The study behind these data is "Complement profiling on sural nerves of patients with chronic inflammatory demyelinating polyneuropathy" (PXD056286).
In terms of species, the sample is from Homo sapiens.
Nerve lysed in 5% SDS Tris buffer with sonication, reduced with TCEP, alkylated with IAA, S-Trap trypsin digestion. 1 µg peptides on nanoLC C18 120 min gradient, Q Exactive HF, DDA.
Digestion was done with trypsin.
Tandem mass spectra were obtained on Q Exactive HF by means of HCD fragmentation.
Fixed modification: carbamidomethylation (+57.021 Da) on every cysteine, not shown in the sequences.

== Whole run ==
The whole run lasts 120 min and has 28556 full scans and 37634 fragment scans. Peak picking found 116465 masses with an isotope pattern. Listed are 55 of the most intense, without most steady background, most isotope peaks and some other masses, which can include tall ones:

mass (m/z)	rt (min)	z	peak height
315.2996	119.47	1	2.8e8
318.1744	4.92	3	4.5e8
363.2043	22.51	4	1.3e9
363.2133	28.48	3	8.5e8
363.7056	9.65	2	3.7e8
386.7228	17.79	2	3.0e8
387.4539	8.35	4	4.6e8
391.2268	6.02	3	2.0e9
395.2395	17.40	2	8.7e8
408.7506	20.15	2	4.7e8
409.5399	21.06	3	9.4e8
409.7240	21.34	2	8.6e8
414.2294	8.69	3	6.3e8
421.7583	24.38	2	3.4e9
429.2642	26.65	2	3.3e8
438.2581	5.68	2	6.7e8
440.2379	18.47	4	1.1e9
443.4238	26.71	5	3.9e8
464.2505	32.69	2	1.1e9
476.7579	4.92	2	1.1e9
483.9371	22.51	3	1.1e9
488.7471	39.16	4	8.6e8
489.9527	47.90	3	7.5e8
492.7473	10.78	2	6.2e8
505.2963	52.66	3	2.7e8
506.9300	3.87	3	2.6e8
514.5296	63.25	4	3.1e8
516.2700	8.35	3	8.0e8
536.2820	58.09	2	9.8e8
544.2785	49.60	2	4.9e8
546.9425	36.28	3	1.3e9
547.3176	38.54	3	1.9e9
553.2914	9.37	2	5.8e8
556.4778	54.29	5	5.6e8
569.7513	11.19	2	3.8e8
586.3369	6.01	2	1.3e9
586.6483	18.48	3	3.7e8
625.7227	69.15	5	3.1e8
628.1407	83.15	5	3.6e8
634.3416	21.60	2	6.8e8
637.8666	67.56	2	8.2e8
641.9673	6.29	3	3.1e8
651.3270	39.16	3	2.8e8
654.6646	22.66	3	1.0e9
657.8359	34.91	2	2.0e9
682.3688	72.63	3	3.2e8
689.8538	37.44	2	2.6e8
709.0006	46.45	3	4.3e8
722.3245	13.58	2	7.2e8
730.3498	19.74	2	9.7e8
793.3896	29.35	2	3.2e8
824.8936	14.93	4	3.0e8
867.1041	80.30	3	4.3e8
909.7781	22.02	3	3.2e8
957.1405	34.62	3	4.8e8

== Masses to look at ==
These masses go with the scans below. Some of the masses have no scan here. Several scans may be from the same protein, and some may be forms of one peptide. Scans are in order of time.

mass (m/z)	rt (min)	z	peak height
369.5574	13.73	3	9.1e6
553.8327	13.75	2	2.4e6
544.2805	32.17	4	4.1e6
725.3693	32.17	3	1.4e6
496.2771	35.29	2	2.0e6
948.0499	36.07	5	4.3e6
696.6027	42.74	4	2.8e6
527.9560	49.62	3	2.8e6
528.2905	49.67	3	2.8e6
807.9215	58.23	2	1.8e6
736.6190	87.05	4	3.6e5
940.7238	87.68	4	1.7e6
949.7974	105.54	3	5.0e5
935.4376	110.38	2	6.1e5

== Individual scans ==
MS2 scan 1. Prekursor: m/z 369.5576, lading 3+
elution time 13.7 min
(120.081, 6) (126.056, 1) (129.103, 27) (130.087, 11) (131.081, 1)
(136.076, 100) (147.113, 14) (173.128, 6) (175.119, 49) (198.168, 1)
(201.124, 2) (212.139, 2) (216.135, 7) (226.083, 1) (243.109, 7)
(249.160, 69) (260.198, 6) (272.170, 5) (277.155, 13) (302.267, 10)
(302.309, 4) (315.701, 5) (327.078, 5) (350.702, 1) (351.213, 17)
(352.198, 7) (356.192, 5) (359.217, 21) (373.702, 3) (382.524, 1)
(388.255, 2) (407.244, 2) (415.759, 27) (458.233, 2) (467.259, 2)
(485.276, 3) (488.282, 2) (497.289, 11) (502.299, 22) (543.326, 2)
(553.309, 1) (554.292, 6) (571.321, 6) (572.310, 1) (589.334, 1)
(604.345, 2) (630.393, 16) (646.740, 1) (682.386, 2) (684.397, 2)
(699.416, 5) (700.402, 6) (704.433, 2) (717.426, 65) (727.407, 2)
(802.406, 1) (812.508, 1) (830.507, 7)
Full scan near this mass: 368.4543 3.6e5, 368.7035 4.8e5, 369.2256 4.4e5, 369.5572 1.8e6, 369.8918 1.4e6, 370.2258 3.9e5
Fragment annotation:
147.113 → y1
260.198 → y2
388.255 → y3
502.299 → y4
630.393 → y5
315.701 → y5(2+)
717.426 → y6
359.217 → y6(2+)
830.507 → y7
415.759 → y7(2+)
497.289 → y8(2+)
277.155 → b2
129.103 → y1-H2O
130.087 → y1-NH3
485.276 → y4-NH3
699.416 → y6-H2O
700.402 → y6-NH3
350.702 → y6-NH3(2+)
407.244 → y7-NH3(2+)
488.282 → y8-H2O(2+)
249.160 → a2
173.128 → internal-LS-CO
201.124 → internal-LS
216.135 → internal-SK
243.109 → internal-NQ
356.192 → internal-NQL
458.233 → internal-SKNQ
136.076 → imm. Y
Match: LYLSKNQLK 0.99
Source protein: Decorin (DCN, P07585)

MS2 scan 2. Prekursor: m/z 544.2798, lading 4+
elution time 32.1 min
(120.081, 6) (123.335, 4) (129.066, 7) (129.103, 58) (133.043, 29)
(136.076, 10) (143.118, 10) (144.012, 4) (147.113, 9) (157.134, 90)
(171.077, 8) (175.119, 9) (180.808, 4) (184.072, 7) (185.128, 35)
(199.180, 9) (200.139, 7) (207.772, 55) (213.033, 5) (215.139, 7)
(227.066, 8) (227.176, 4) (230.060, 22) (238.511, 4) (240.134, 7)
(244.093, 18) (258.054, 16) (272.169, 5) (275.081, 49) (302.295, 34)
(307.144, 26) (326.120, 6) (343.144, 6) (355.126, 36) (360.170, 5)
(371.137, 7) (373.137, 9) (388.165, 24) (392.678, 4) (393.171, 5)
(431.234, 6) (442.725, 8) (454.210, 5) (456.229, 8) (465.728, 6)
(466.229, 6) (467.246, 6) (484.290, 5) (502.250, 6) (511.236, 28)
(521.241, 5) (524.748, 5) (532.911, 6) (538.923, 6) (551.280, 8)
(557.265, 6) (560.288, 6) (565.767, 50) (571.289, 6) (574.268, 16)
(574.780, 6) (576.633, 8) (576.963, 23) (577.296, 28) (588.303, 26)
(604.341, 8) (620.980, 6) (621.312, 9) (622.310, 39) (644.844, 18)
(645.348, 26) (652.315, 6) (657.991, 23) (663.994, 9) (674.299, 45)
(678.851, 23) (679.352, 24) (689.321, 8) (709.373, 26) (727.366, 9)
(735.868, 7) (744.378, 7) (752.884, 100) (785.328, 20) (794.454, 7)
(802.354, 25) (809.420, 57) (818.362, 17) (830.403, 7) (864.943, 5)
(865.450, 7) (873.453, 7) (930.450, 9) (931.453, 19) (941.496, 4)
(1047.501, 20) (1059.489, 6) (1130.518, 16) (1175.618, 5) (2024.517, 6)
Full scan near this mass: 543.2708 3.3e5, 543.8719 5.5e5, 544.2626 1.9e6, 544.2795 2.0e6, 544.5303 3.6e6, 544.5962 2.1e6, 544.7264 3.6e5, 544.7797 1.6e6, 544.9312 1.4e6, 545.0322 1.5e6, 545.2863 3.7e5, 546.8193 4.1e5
Fragment annotation:
175.119 → y1
431.234 → y3
560.288 → y4
689.321 → y5
818.362 → y6
1047.501 → y8
1175.618 → y9
588.303 → y9(2+)
644.844 → y10(2+)
709.373 → y11(2+)
752.884 → y12(2+)
502.250 → y12(3+)
809.420 → y13(2+)
873.453 → y14(2+)
620.980 → y15(3+)
663.994 → y16(3+)
185.128 → b2
557.265 → b5
744.378 → y12-NH3(2+)
864.943 → y14-NH3(2+)
157.134 → a2
355.126 → internal-EDQ-H2O
373.137 → internal-EDQ
621.312 → y15(3+) iso1
645.348 → y10(2+) iso1
865.450 → y14-NH3(2+) iso1
Match: ALEDQLSEIKTKEEEQQR 0.99
Source protein: Myosin-1 (MYH1, P12882)
Likely interfering peptide: CNLLAEKQYGFCK/3 at m/z 544.26, with y1 147.113, b2 275.081, y2 307.144, b3 388.165, y3 454.210, y4 511.236, y5 674.299, y6 802.354, y7 930.450, y8 1059.489

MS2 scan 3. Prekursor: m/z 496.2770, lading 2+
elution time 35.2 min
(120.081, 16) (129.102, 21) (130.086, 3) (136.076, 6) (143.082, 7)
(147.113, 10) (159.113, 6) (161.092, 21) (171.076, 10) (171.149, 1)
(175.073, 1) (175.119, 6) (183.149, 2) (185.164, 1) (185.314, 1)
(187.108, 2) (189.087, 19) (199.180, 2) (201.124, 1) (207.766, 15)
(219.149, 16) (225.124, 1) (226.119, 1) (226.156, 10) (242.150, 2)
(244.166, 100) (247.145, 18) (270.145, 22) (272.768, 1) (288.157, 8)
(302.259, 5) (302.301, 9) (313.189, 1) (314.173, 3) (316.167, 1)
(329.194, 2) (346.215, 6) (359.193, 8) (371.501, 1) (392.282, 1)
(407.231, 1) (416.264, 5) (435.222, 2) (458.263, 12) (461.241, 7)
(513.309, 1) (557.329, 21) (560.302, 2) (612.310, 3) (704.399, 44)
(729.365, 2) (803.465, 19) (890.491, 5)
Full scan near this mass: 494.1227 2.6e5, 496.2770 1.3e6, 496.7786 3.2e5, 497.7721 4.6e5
Fragment annotation:
147.113 → y1
244.166 → y2
359.193 → y3
458.263 → y4
557.329 → y5
704.399 → y6
803.465 → y7
890.491 → y8
189.087 → b2
288.157 → b3
435.222 → b4
129.102 → y1-H2O
130.086 → y1-NH3
226.156 → y2-H2O
171.076 → b2-H2O
270.145 → b3-H2O
161.092 → a2
407.231 → a4
159.113 → internal-SV-CO
187.108 → internal-SV
219.149 → internal-VF-CO
247.145 → internal-VF
314.173 → internal-VVD
346.215 → internal-VFV
461.241 → internal-FVVD
120.081 → imm. F
Match: TSVFVVDPK 0.99
Source protein: Myosin-1 (MYH1, P12882) (or a close relative)

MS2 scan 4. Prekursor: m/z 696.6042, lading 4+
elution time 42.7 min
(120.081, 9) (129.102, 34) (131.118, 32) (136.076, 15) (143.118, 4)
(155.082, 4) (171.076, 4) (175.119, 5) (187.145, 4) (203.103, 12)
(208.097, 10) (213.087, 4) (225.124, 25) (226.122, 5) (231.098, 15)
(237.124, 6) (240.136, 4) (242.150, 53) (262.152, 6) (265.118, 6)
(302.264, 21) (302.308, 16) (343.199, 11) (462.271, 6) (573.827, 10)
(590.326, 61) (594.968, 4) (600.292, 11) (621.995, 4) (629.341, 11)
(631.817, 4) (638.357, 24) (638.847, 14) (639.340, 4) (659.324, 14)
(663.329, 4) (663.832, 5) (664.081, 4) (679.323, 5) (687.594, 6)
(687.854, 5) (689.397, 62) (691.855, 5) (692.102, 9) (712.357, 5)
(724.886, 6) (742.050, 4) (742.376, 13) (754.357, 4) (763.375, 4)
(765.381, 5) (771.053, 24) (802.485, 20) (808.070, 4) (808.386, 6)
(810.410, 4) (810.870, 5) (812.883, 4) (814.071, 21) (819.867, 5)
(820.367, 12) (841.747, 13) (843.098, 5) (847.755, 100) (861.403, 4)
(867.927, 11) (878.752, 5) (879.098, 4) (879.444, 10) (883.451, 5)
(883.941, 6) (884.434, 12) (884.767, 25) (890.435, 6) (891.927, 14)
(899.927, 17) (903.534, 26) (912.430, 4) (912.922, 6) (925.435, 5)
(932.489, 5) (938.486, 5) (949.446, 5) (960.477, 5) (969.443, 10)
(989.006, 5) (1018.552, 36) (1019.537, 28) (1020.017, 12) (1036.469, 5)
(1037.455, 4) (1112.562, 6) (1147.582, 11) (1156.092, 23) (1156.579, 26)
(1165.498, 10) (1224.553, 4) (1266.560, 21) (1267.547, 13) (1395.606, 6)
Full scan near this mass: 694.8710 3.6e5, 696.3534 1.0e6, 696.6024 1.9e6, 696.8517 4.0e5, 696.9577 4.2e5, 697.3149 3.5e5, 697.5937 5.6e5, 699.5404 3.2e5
Fragment annotation:
175.119 → y1
262.152 → y2
590.326 → y5
689.397 → y6
802.485 → y7
903.534 → y8
1018.552 → y9
573.827 → y10(2+)
638.357 → y11(2+)
1019.537 → y17(2+)
1112.562 → y19(2+)
742.050 → y19(3+)
1156.092 → y20(2+)
771.053 → y20(3+)
814.071 → y21(3+)
847.755 → y22(3+)
890.435 → y23(3+)
242.150 → b2
343.199 → b3
754.357 → b13(2+)
629.341 → y11-H2O(2+)
1147.582 → y20-NH3(2+)
225.124 → b2-NH3
691.855 → p-H2O(4+)
692.102 → p-NH3(4+)
203.103 → internal-TE-CO
213.087 → internal-TE-H2O
231.098 → internal-TE
136.076 → imm. Y
Match: LQTESGEYSRQLDEKDTLVSQLSR with an M+1 precursor 0.99
Source protein: Myosin-1 (MYH1, P12882)

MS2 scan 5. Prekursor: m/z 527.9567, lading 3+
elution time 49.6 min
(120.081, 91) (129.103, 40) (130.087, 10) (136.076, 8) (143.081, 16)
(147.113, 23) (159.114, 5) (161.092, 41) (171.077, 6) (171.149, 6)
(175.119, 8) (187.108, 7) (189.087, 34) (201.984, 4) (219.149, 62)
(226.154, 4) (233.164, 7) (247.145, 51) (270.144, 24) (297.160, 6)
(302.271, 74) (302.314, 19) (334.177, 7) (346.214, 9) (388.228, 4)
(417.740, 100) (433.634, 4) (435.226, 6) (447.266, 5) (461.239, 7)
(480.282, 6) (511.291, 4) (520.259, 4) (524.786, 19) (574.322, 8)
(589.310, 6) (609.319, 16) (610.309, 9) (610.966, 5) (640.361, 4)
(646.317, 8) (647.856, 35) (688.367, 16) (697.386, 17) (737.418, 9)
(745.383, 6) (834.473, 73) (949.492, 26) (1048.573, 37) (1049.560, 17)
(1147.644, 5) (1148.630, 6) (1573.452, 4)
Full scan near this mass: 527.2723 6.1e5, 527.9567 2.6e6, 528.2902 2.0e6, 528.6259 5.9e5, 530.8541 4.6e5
Relative to scan 3, this peptide measures about 590.31 Da heavier. Shared peaks include that scan's b2, b4 and y1. Moved by the same mass: scan 3's y2 to 834.473 (y7 here), y3 to 949.492 (y8 here), y4 to 1048.573 (y9 here), y5 to 1147.644 (y10 here).
Fragment annotation:
147.113 → y1
480.282 → y4
609.319 → y5
737.418 → y6
834.473 → y7
417.740 → y7(2+)
949.492 → y8
1048.573 → y9
524.786 → y9(2+)
1147.644 → y10
574.322 → y10(2+)
647.856 → y11(2+)
697.386 → y12(2+)
189.087 → b2
435.226 → b4
129.103 → y1-H2O
130.087 → y1-NH3
171.077 → b2-H2O
270.144 → b3-H2O
161.092 → a2
159.114 → internal-SV-CO
187.108 → internal-SV
219.149 → internal-VF-CO
226.154 → internal-PK
247.145 → internal-VF
334.177 → internal-SVF
346.214 → internal-VFV
461.239 → internal-FVVD
688.367 → internal-PKESFV
120.081 → imm. F
Match: TSVFVVDPKESFVK 0.99
Source protein: Myosin-1 (MYH1, P12882)

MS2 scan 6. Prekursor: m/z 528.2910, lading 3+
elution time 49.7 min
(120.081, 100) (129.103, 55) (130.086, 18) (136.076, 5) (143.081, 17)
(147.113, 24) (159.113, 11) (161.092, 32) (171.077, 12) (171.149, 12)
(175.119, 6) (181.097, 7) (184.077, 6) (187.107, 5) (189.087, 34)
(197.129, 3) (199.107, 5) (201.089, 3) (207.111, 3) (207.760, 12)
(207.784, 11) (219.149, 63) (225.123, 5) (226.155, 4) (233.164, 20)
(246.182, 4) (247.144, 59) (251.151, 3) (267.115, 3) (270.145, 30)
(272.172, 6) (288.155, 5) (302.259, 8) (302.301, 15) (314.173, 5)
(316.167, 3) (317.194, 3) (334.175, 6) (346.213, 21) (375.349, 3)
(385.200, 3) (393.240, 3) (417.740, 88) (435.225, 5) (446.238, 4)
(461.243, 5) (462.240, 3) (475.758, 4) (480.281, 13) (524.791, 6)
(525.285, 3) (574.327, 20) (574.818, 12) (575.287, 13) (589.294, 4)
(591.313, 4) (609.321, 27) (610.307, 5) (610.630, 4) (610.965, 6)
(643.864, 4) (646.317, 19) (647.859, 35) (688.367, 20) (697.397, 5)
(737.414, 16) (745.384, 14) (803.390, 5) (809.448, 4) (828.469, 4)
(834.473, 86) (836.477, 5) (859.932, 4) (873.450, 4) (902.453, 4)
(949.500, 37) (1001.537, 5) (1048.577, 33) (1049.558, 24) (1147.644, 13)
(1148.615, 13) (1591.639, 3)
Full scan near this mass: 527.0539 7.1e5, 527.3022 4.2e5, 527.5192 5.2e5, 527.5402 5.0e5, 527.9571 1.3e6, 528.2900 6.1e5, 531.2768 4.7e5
Fragment annotation:
147.113 → y1
246.182 → y2
197.129 → y3(2+)
480.281 → y4
609.321 → y5
737.414 → y6
834.473 → y7
417.740 → y7(2+)
949.500 → y8
1048.577 → y9
524.791 → y9(2+)
1147.644 → y10
574.327 → y10(2+)
647.859 → y11(2+)
697.397 → y12(2+)
189.087 → b2
288.155 → b3
435.225 → b4
129.103 → y1-H2O
130.086 → y1-NH3
591.313 → y5-H2O
171.077 → b2-H2O
270.145 → b3-H2O
161.092 → a2
159.113 → internal-SV-CO
187.107 → internal-SV
219.149 → internal-VF-CO
226.155 → internal-PK
247.144 → internal-VF
314.173 → internal-VVD
316.167 → internal-SVF-H2O
334.175 → internal-SVF
346.213 → internal-VFV
461.243 → internal-FVVD
688.367 → internal-PKESFV
120.081 → imm. F
Match: TSVFVVDPKESFVK with an M+1 precursor 0.99
Source protein: Myosin-1 (MYH1, P12882)

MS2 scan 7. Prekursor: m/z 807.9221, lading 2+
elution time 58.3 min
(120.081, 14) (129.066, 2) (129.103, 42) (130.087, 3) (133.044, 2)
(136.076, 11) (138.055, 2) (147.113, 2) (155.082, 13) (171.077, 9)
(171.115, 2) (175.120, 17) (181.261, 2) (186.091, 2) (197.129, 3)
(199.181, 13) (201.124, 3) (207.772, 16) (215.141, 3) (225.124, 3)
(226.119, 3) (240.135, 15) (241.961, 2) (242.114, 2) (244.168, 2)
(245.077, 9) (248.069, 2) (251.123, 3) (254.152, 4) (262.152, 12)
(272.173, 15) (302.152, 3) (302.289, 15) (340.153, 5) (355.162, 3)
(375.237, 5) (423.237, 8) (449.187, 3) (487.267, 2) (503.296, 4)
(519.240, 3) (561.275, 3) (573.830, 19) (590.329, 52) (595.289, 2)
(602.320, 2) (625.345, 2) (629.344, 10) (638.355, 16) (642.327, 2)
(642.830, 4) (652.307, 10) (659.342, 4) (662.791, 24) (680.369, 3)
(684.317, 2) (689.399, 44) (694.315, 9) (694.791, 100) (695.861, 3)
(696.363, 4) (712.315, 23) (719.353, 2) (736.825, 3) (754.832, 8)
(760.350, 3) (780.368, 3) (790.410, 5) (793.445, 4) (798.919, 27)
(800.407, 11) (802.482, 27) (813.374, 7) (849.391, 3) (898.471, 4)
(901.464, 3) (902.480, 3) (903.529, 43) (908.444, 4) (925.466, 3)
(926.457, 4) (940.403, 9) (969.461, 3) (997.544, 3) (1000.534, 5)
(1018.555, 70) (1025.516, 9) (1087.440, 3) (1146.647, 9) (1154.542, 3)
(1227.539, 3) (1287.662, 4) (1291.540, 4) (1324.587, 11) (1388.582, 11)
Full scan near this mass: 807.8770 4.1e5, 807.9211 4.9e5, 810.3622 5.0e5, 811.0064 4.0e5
Fragment annotation:
175.120 → y1
262.152 → y2
375.237 → y3
503.296 → y4
590.329 → y5
689.399 → y6
802.482 → y7
903.529 → y8
1018.555 → y9
1146.647 → y10
573.830 → y10(2+)
638.355 → y11(2+)
695.861 → y12(2+)
225.124 → b2
340.153 → b3
712.315 → b6
813.374 → b7
926.457 → b8
1025.516 → b9
1000.534 → y9-H2O
629.344 → y11-H2O(2+)
694.315 → b6-H2O
908.444 → b8-H2O
197.129 → a2
798.919 → p-H2O(2+)
201.124 → internal-LS
215.141 → internal-TL
245.077 → internal-DE
696.363 → y12(2+) iso1
Match: [-17.0265]-QLDEKDTLVSQLSR 0.99
Source protein: Myosin-1 (MYH1, P12882)
Likely interfering peptide: IIPGFM[+15.9949]CQGGDFTR/2 at m/z 807.87, with y3 423.237, y5 595.289, y6 652.307, y7 780.368, y8 940.403, y9 1087.440, y12 1388.582

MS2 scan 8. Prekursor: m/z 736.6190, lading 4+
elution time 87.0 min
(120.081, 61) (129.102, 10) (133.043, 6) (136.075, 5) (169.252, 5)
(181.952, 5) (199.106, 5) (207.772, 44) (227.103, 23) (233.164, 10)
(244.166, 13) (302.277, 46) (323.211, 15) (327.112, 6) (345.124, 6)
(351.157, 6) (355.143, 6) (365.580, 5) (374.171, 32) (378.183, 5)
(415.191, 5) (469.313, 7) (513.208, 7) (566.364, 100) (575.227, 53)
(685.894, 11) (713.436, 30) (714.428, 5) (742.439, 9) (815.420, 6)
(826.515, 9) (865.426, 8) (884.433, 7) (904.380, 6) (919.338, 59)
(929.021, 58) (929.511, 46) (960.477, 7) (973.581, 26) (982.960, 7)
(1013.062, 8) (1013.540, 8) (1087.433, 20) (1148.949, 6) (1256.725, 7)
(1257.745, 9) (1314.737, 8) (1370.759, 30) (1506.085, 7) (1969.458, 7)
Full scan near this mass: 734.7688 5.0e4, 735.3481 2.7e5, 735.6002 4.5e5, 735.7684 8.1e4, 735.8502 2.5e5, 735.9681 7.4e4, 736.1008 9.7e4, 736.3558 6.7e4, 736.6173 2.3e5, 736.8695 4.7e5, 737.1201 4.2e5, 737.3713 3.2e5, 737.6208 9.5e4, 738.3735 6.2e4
Fragment annotation:
244.166 → y2
469.313 → y4
566.364 → y5
713.436 → y6
826.515 → y7
973.581 → y8
1256.725 → y11
1370.759 → y13
685.894 → y13(2+)
742.439 → y14(2+)
929.021 → y17(2+)
1013.062 → y19(2+)
415.191 → b4
575.227 → b5
919.338 → b8
1087.433 → b10
129.102 → y1-H2O
199.106 → internal-PE-CO
227.103 → internal-PE
327.112 → internal-CPS-H2O
345.124 → internal-CPS
355.143 → internal-PPC
374.171 → internal-PEF
513.208 → internal-PSCPA
120.081 → imm. F
133.043 → imm. C(cam)
136.075 → imm. Y
Match: YGPPCPSCPAPEFLGGPSVFLFPPKPK 0.99
Source protein: Immunoglobulin heavy constant gamma 4 (IGHG4, P01861)

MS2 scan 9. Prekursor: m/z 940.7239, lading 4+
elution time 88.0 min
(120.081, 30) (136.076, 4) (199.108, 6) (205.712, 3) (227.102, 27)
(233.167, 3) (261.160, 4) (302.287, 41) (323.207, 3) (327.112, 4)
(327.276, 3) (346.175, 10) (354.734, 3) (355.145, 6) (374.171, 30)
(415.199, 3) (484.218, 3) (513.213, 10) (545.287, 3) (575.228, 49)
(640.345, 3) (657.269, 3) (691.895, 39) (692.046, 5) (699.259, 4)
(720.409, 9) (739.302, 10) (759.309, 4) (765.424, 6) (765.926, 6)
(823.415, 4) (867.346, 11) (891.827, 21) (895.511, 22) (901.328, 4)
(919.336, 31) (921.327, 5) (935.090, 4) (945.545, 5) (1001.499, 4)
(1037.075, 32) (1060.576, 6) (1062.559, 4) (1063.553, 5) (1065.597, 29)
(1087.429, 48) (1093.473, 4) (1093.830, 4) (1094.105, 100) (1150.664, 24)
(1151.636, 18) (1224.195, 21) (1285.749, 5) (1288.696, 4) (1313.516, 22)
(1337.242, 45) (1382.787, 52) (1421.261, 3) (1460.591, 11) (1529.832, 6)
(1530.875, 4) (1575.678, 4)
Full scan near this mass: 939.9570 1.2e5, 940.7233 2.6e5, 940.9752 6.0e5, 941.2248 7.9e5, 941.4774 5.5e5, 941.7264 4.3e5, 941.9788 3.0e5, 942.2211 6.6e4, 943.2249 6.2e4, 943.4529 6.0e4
Compared with scan 8, the neutral mass is about 816.42 Da heavier. Shared peaks include scan 8's b4, b5, b8 and b10. Moved by the same mass, divided by the ion's charge: scan 8's y2 to 1060.576 (y9 here), y4 to 1285.749 (y11 here), y5 to 1382.787 (y12 here), y6 to 1529.832 (y13 here), y13(2+) to 1094.105 (y20(2+) here).
Fragment annotation:
720.409 → y6
1060.576 → y9
1285.749 → y11
1382.787 → y12
691.895 → y12(2+)
1529.832 → y13
765.424 → y13(2+)
895.511 → y15(2+)
1037.075 → y18(2+)
1065.597 → y19(2+)
1094.105 → y20(2+)
1150.664 → y21(2+)
1224.195 → y22(2+)
1288.696 → y23(2+)
1337.242 → y24(2+)
891.827 → y24(3+)
1421.261 → y26(2+)
1062.559 → y29(3+)
415.199 → b4
575.228 → b5
759.309 → b7
919.336 → b8
1087.429 → b10
1313.516 → b12
1460.591 → b13
901.328 → b8-H2O
199.108 → internal-PE-CO
227.102 → internal-PE
233.167 → internal-FL-CO
261.160 → internal-FL
323.207 → internal-PPK
355.145 → internal-PPC
374.171 → internal-PEF
513.213 → internal-PSCPA
699.259 → internal-PPCPSC
120.081 → imm. F
136.076 → imm. Y
765.926 → y13(2+) iso1
Match: YGPPCPSCPAPEFLGGPSVFLFPPKPKDTLMISR 0.99
Source protein: Immunoglobulin heavy constant gamma 4 (IGHG4, P01861)

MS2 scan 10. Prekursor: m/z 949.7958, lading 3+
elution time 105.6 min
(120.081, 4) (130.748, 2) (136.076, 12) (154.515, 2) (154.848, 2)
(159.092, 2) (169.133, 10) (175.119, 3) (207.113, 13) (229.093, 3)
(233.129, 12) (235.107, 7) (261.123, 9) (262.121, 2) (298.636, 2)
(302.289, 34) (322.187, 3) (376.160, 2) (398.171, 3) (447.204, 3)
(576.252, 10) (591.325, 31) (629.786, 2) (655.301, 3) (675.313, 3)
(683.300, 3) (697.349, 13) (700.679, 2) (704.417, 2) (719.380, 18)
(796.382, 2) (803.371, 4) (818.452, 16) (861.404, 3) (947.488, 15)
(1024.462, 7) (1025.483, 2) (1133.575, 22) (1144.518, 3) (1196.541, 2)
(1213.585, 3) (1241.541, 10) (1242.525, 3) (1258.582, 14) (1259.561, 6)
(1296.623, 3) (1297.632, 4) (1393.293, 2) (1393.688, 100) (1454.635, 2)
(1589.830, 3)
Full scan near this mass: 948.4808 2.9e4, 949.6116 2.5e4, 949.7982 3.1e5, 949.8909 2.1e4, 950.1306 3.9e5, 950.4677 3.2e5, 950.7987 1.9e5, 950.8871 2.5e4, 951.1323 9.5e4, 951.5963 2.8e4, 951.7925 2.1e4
Fragment annotation:
175.119 → y1
322.187 → y2
591.325 → y5
719.380 → y6
818.452 → y7
947.488 → y8
1133.575 → y9
1296.623 → y10
1393.688 → y11
697.349 → y11(2+)
235.107 → b2
398.171 → b3
683.300 → b6
1144.518 → b10
1258.582 → b11
1241.541 → b11-NH3
207.113 → a2
229.093 → internal-NN
233.129 → internal-PY-CO
261.123 → internal-PY
376.160 → internal-FNN
447.204 → internal-PYW
675.313 → internal-PYWEV
803.371 → internal-PYWEVQ
120.081 → imm. F
136.076 → imm. Y
159.092 → imm. W
1297.632 → y10 iso1
Match: AYYN[+0.9840]GISLFNNPVPYWEVQPATFR 0.95
Source protein: Biglycan (BGN, P21810)

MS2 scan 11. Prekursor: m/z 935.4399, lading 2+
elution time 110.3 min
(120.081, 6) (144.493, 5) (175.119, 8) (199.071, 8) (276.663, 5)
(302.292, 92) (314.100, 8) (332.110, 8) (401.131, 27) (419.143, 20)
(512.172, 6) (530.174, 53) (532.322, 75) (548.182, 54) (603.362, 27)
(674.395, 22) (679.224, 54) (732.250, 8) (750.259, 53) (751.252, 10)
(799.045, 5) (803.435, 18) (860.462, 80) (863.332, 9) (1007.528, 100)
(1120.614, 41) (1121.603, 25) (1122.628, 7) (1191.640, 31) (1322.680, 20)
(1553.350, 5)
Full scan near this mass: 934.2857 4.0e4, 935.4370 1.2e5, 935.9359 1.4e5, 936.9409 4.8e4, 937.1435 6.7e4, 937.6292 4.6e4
Fragment annotation:
175.119 → y1
532.322 → y4
603.362 → y5
674.395 → y6
803.435 → y7
860.462 → y8
1007.528 → y9
1120.614 → y10
1191.640 → y11
1322.680 → y12
332.110 → b3
419.143 → b4
548.182 → b5
679.224 → b6
750.259 → b7
863.332 → b8
199.071 → b2-H2O
314.100 → b3-H2O
401.131 → b4-H2O
530.174 → b5-H2O
732.250 → b7-H2O
120.081 → imm. F
Match: [+42.0106]-SSDSEMAIFGEAAPFLR 0.99
Source protein: Myosin-1 (MYH1, P12882) (or a close relative)

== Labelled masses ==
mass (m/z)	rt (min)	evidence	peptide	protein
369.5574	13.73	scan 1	LYLSKNQLK	DCN
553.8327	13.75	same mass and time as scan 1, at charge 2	LYLSKNQLK	DCN
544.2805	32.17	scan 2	ALEDQLSEIKTKEEEQQR	MYH1
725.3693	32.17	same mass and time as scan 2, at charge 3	ALEDQLSEIKTKEEEQQR	MYH1
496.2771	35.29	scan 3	TSVFVVDPK	MYH1 (or a close relative)
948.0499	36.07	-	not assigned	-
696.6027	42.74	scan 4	LQTESGEYSRQLDEKDTLVSQLSR with an M+1 precursor	MYH1
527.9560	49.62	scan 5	TSVFVVDPKESFVK	MYH1
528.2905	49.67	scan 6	TSVFVVDPKESFVK with an M+1 precursor	MYH1
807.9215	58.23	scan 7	[-17.0265]-QLDEKDTLVSQLSR	MYH1
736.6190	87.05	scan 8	YGPPCPSCPAPEFLGGPSVFLFPPKPK	IGHG4
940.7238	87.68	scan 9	YGPPCPSCPAPEFLGGPSVFLFPPKPKDTLMISR	IGHG4
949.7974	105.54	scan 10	AYYN[+0.9840]GISLFNNPVPYWEVQPATFR	BGN
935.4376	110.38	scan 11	[+42.0106]-SSDSEMAIFGEAAPFLR	MYH1 (or a close relative)

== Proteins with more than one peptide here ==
- Scans 2, 3, 4, 5, 6, 7 and 11: 6 peptides of Myosin-1 (MYH1, P12882). These scans cover residues 2-18, 36-49, 1255-1272 and 1284-1307 of its 1939 residues. 2 of the peptides could also come from a close relative.
- Scans 8 and 9: 2 peptides of Immunoglobulin heavy constant gamma 4 (IGHG4, P01861). These scans cover residues 102-135 of its 396 residues.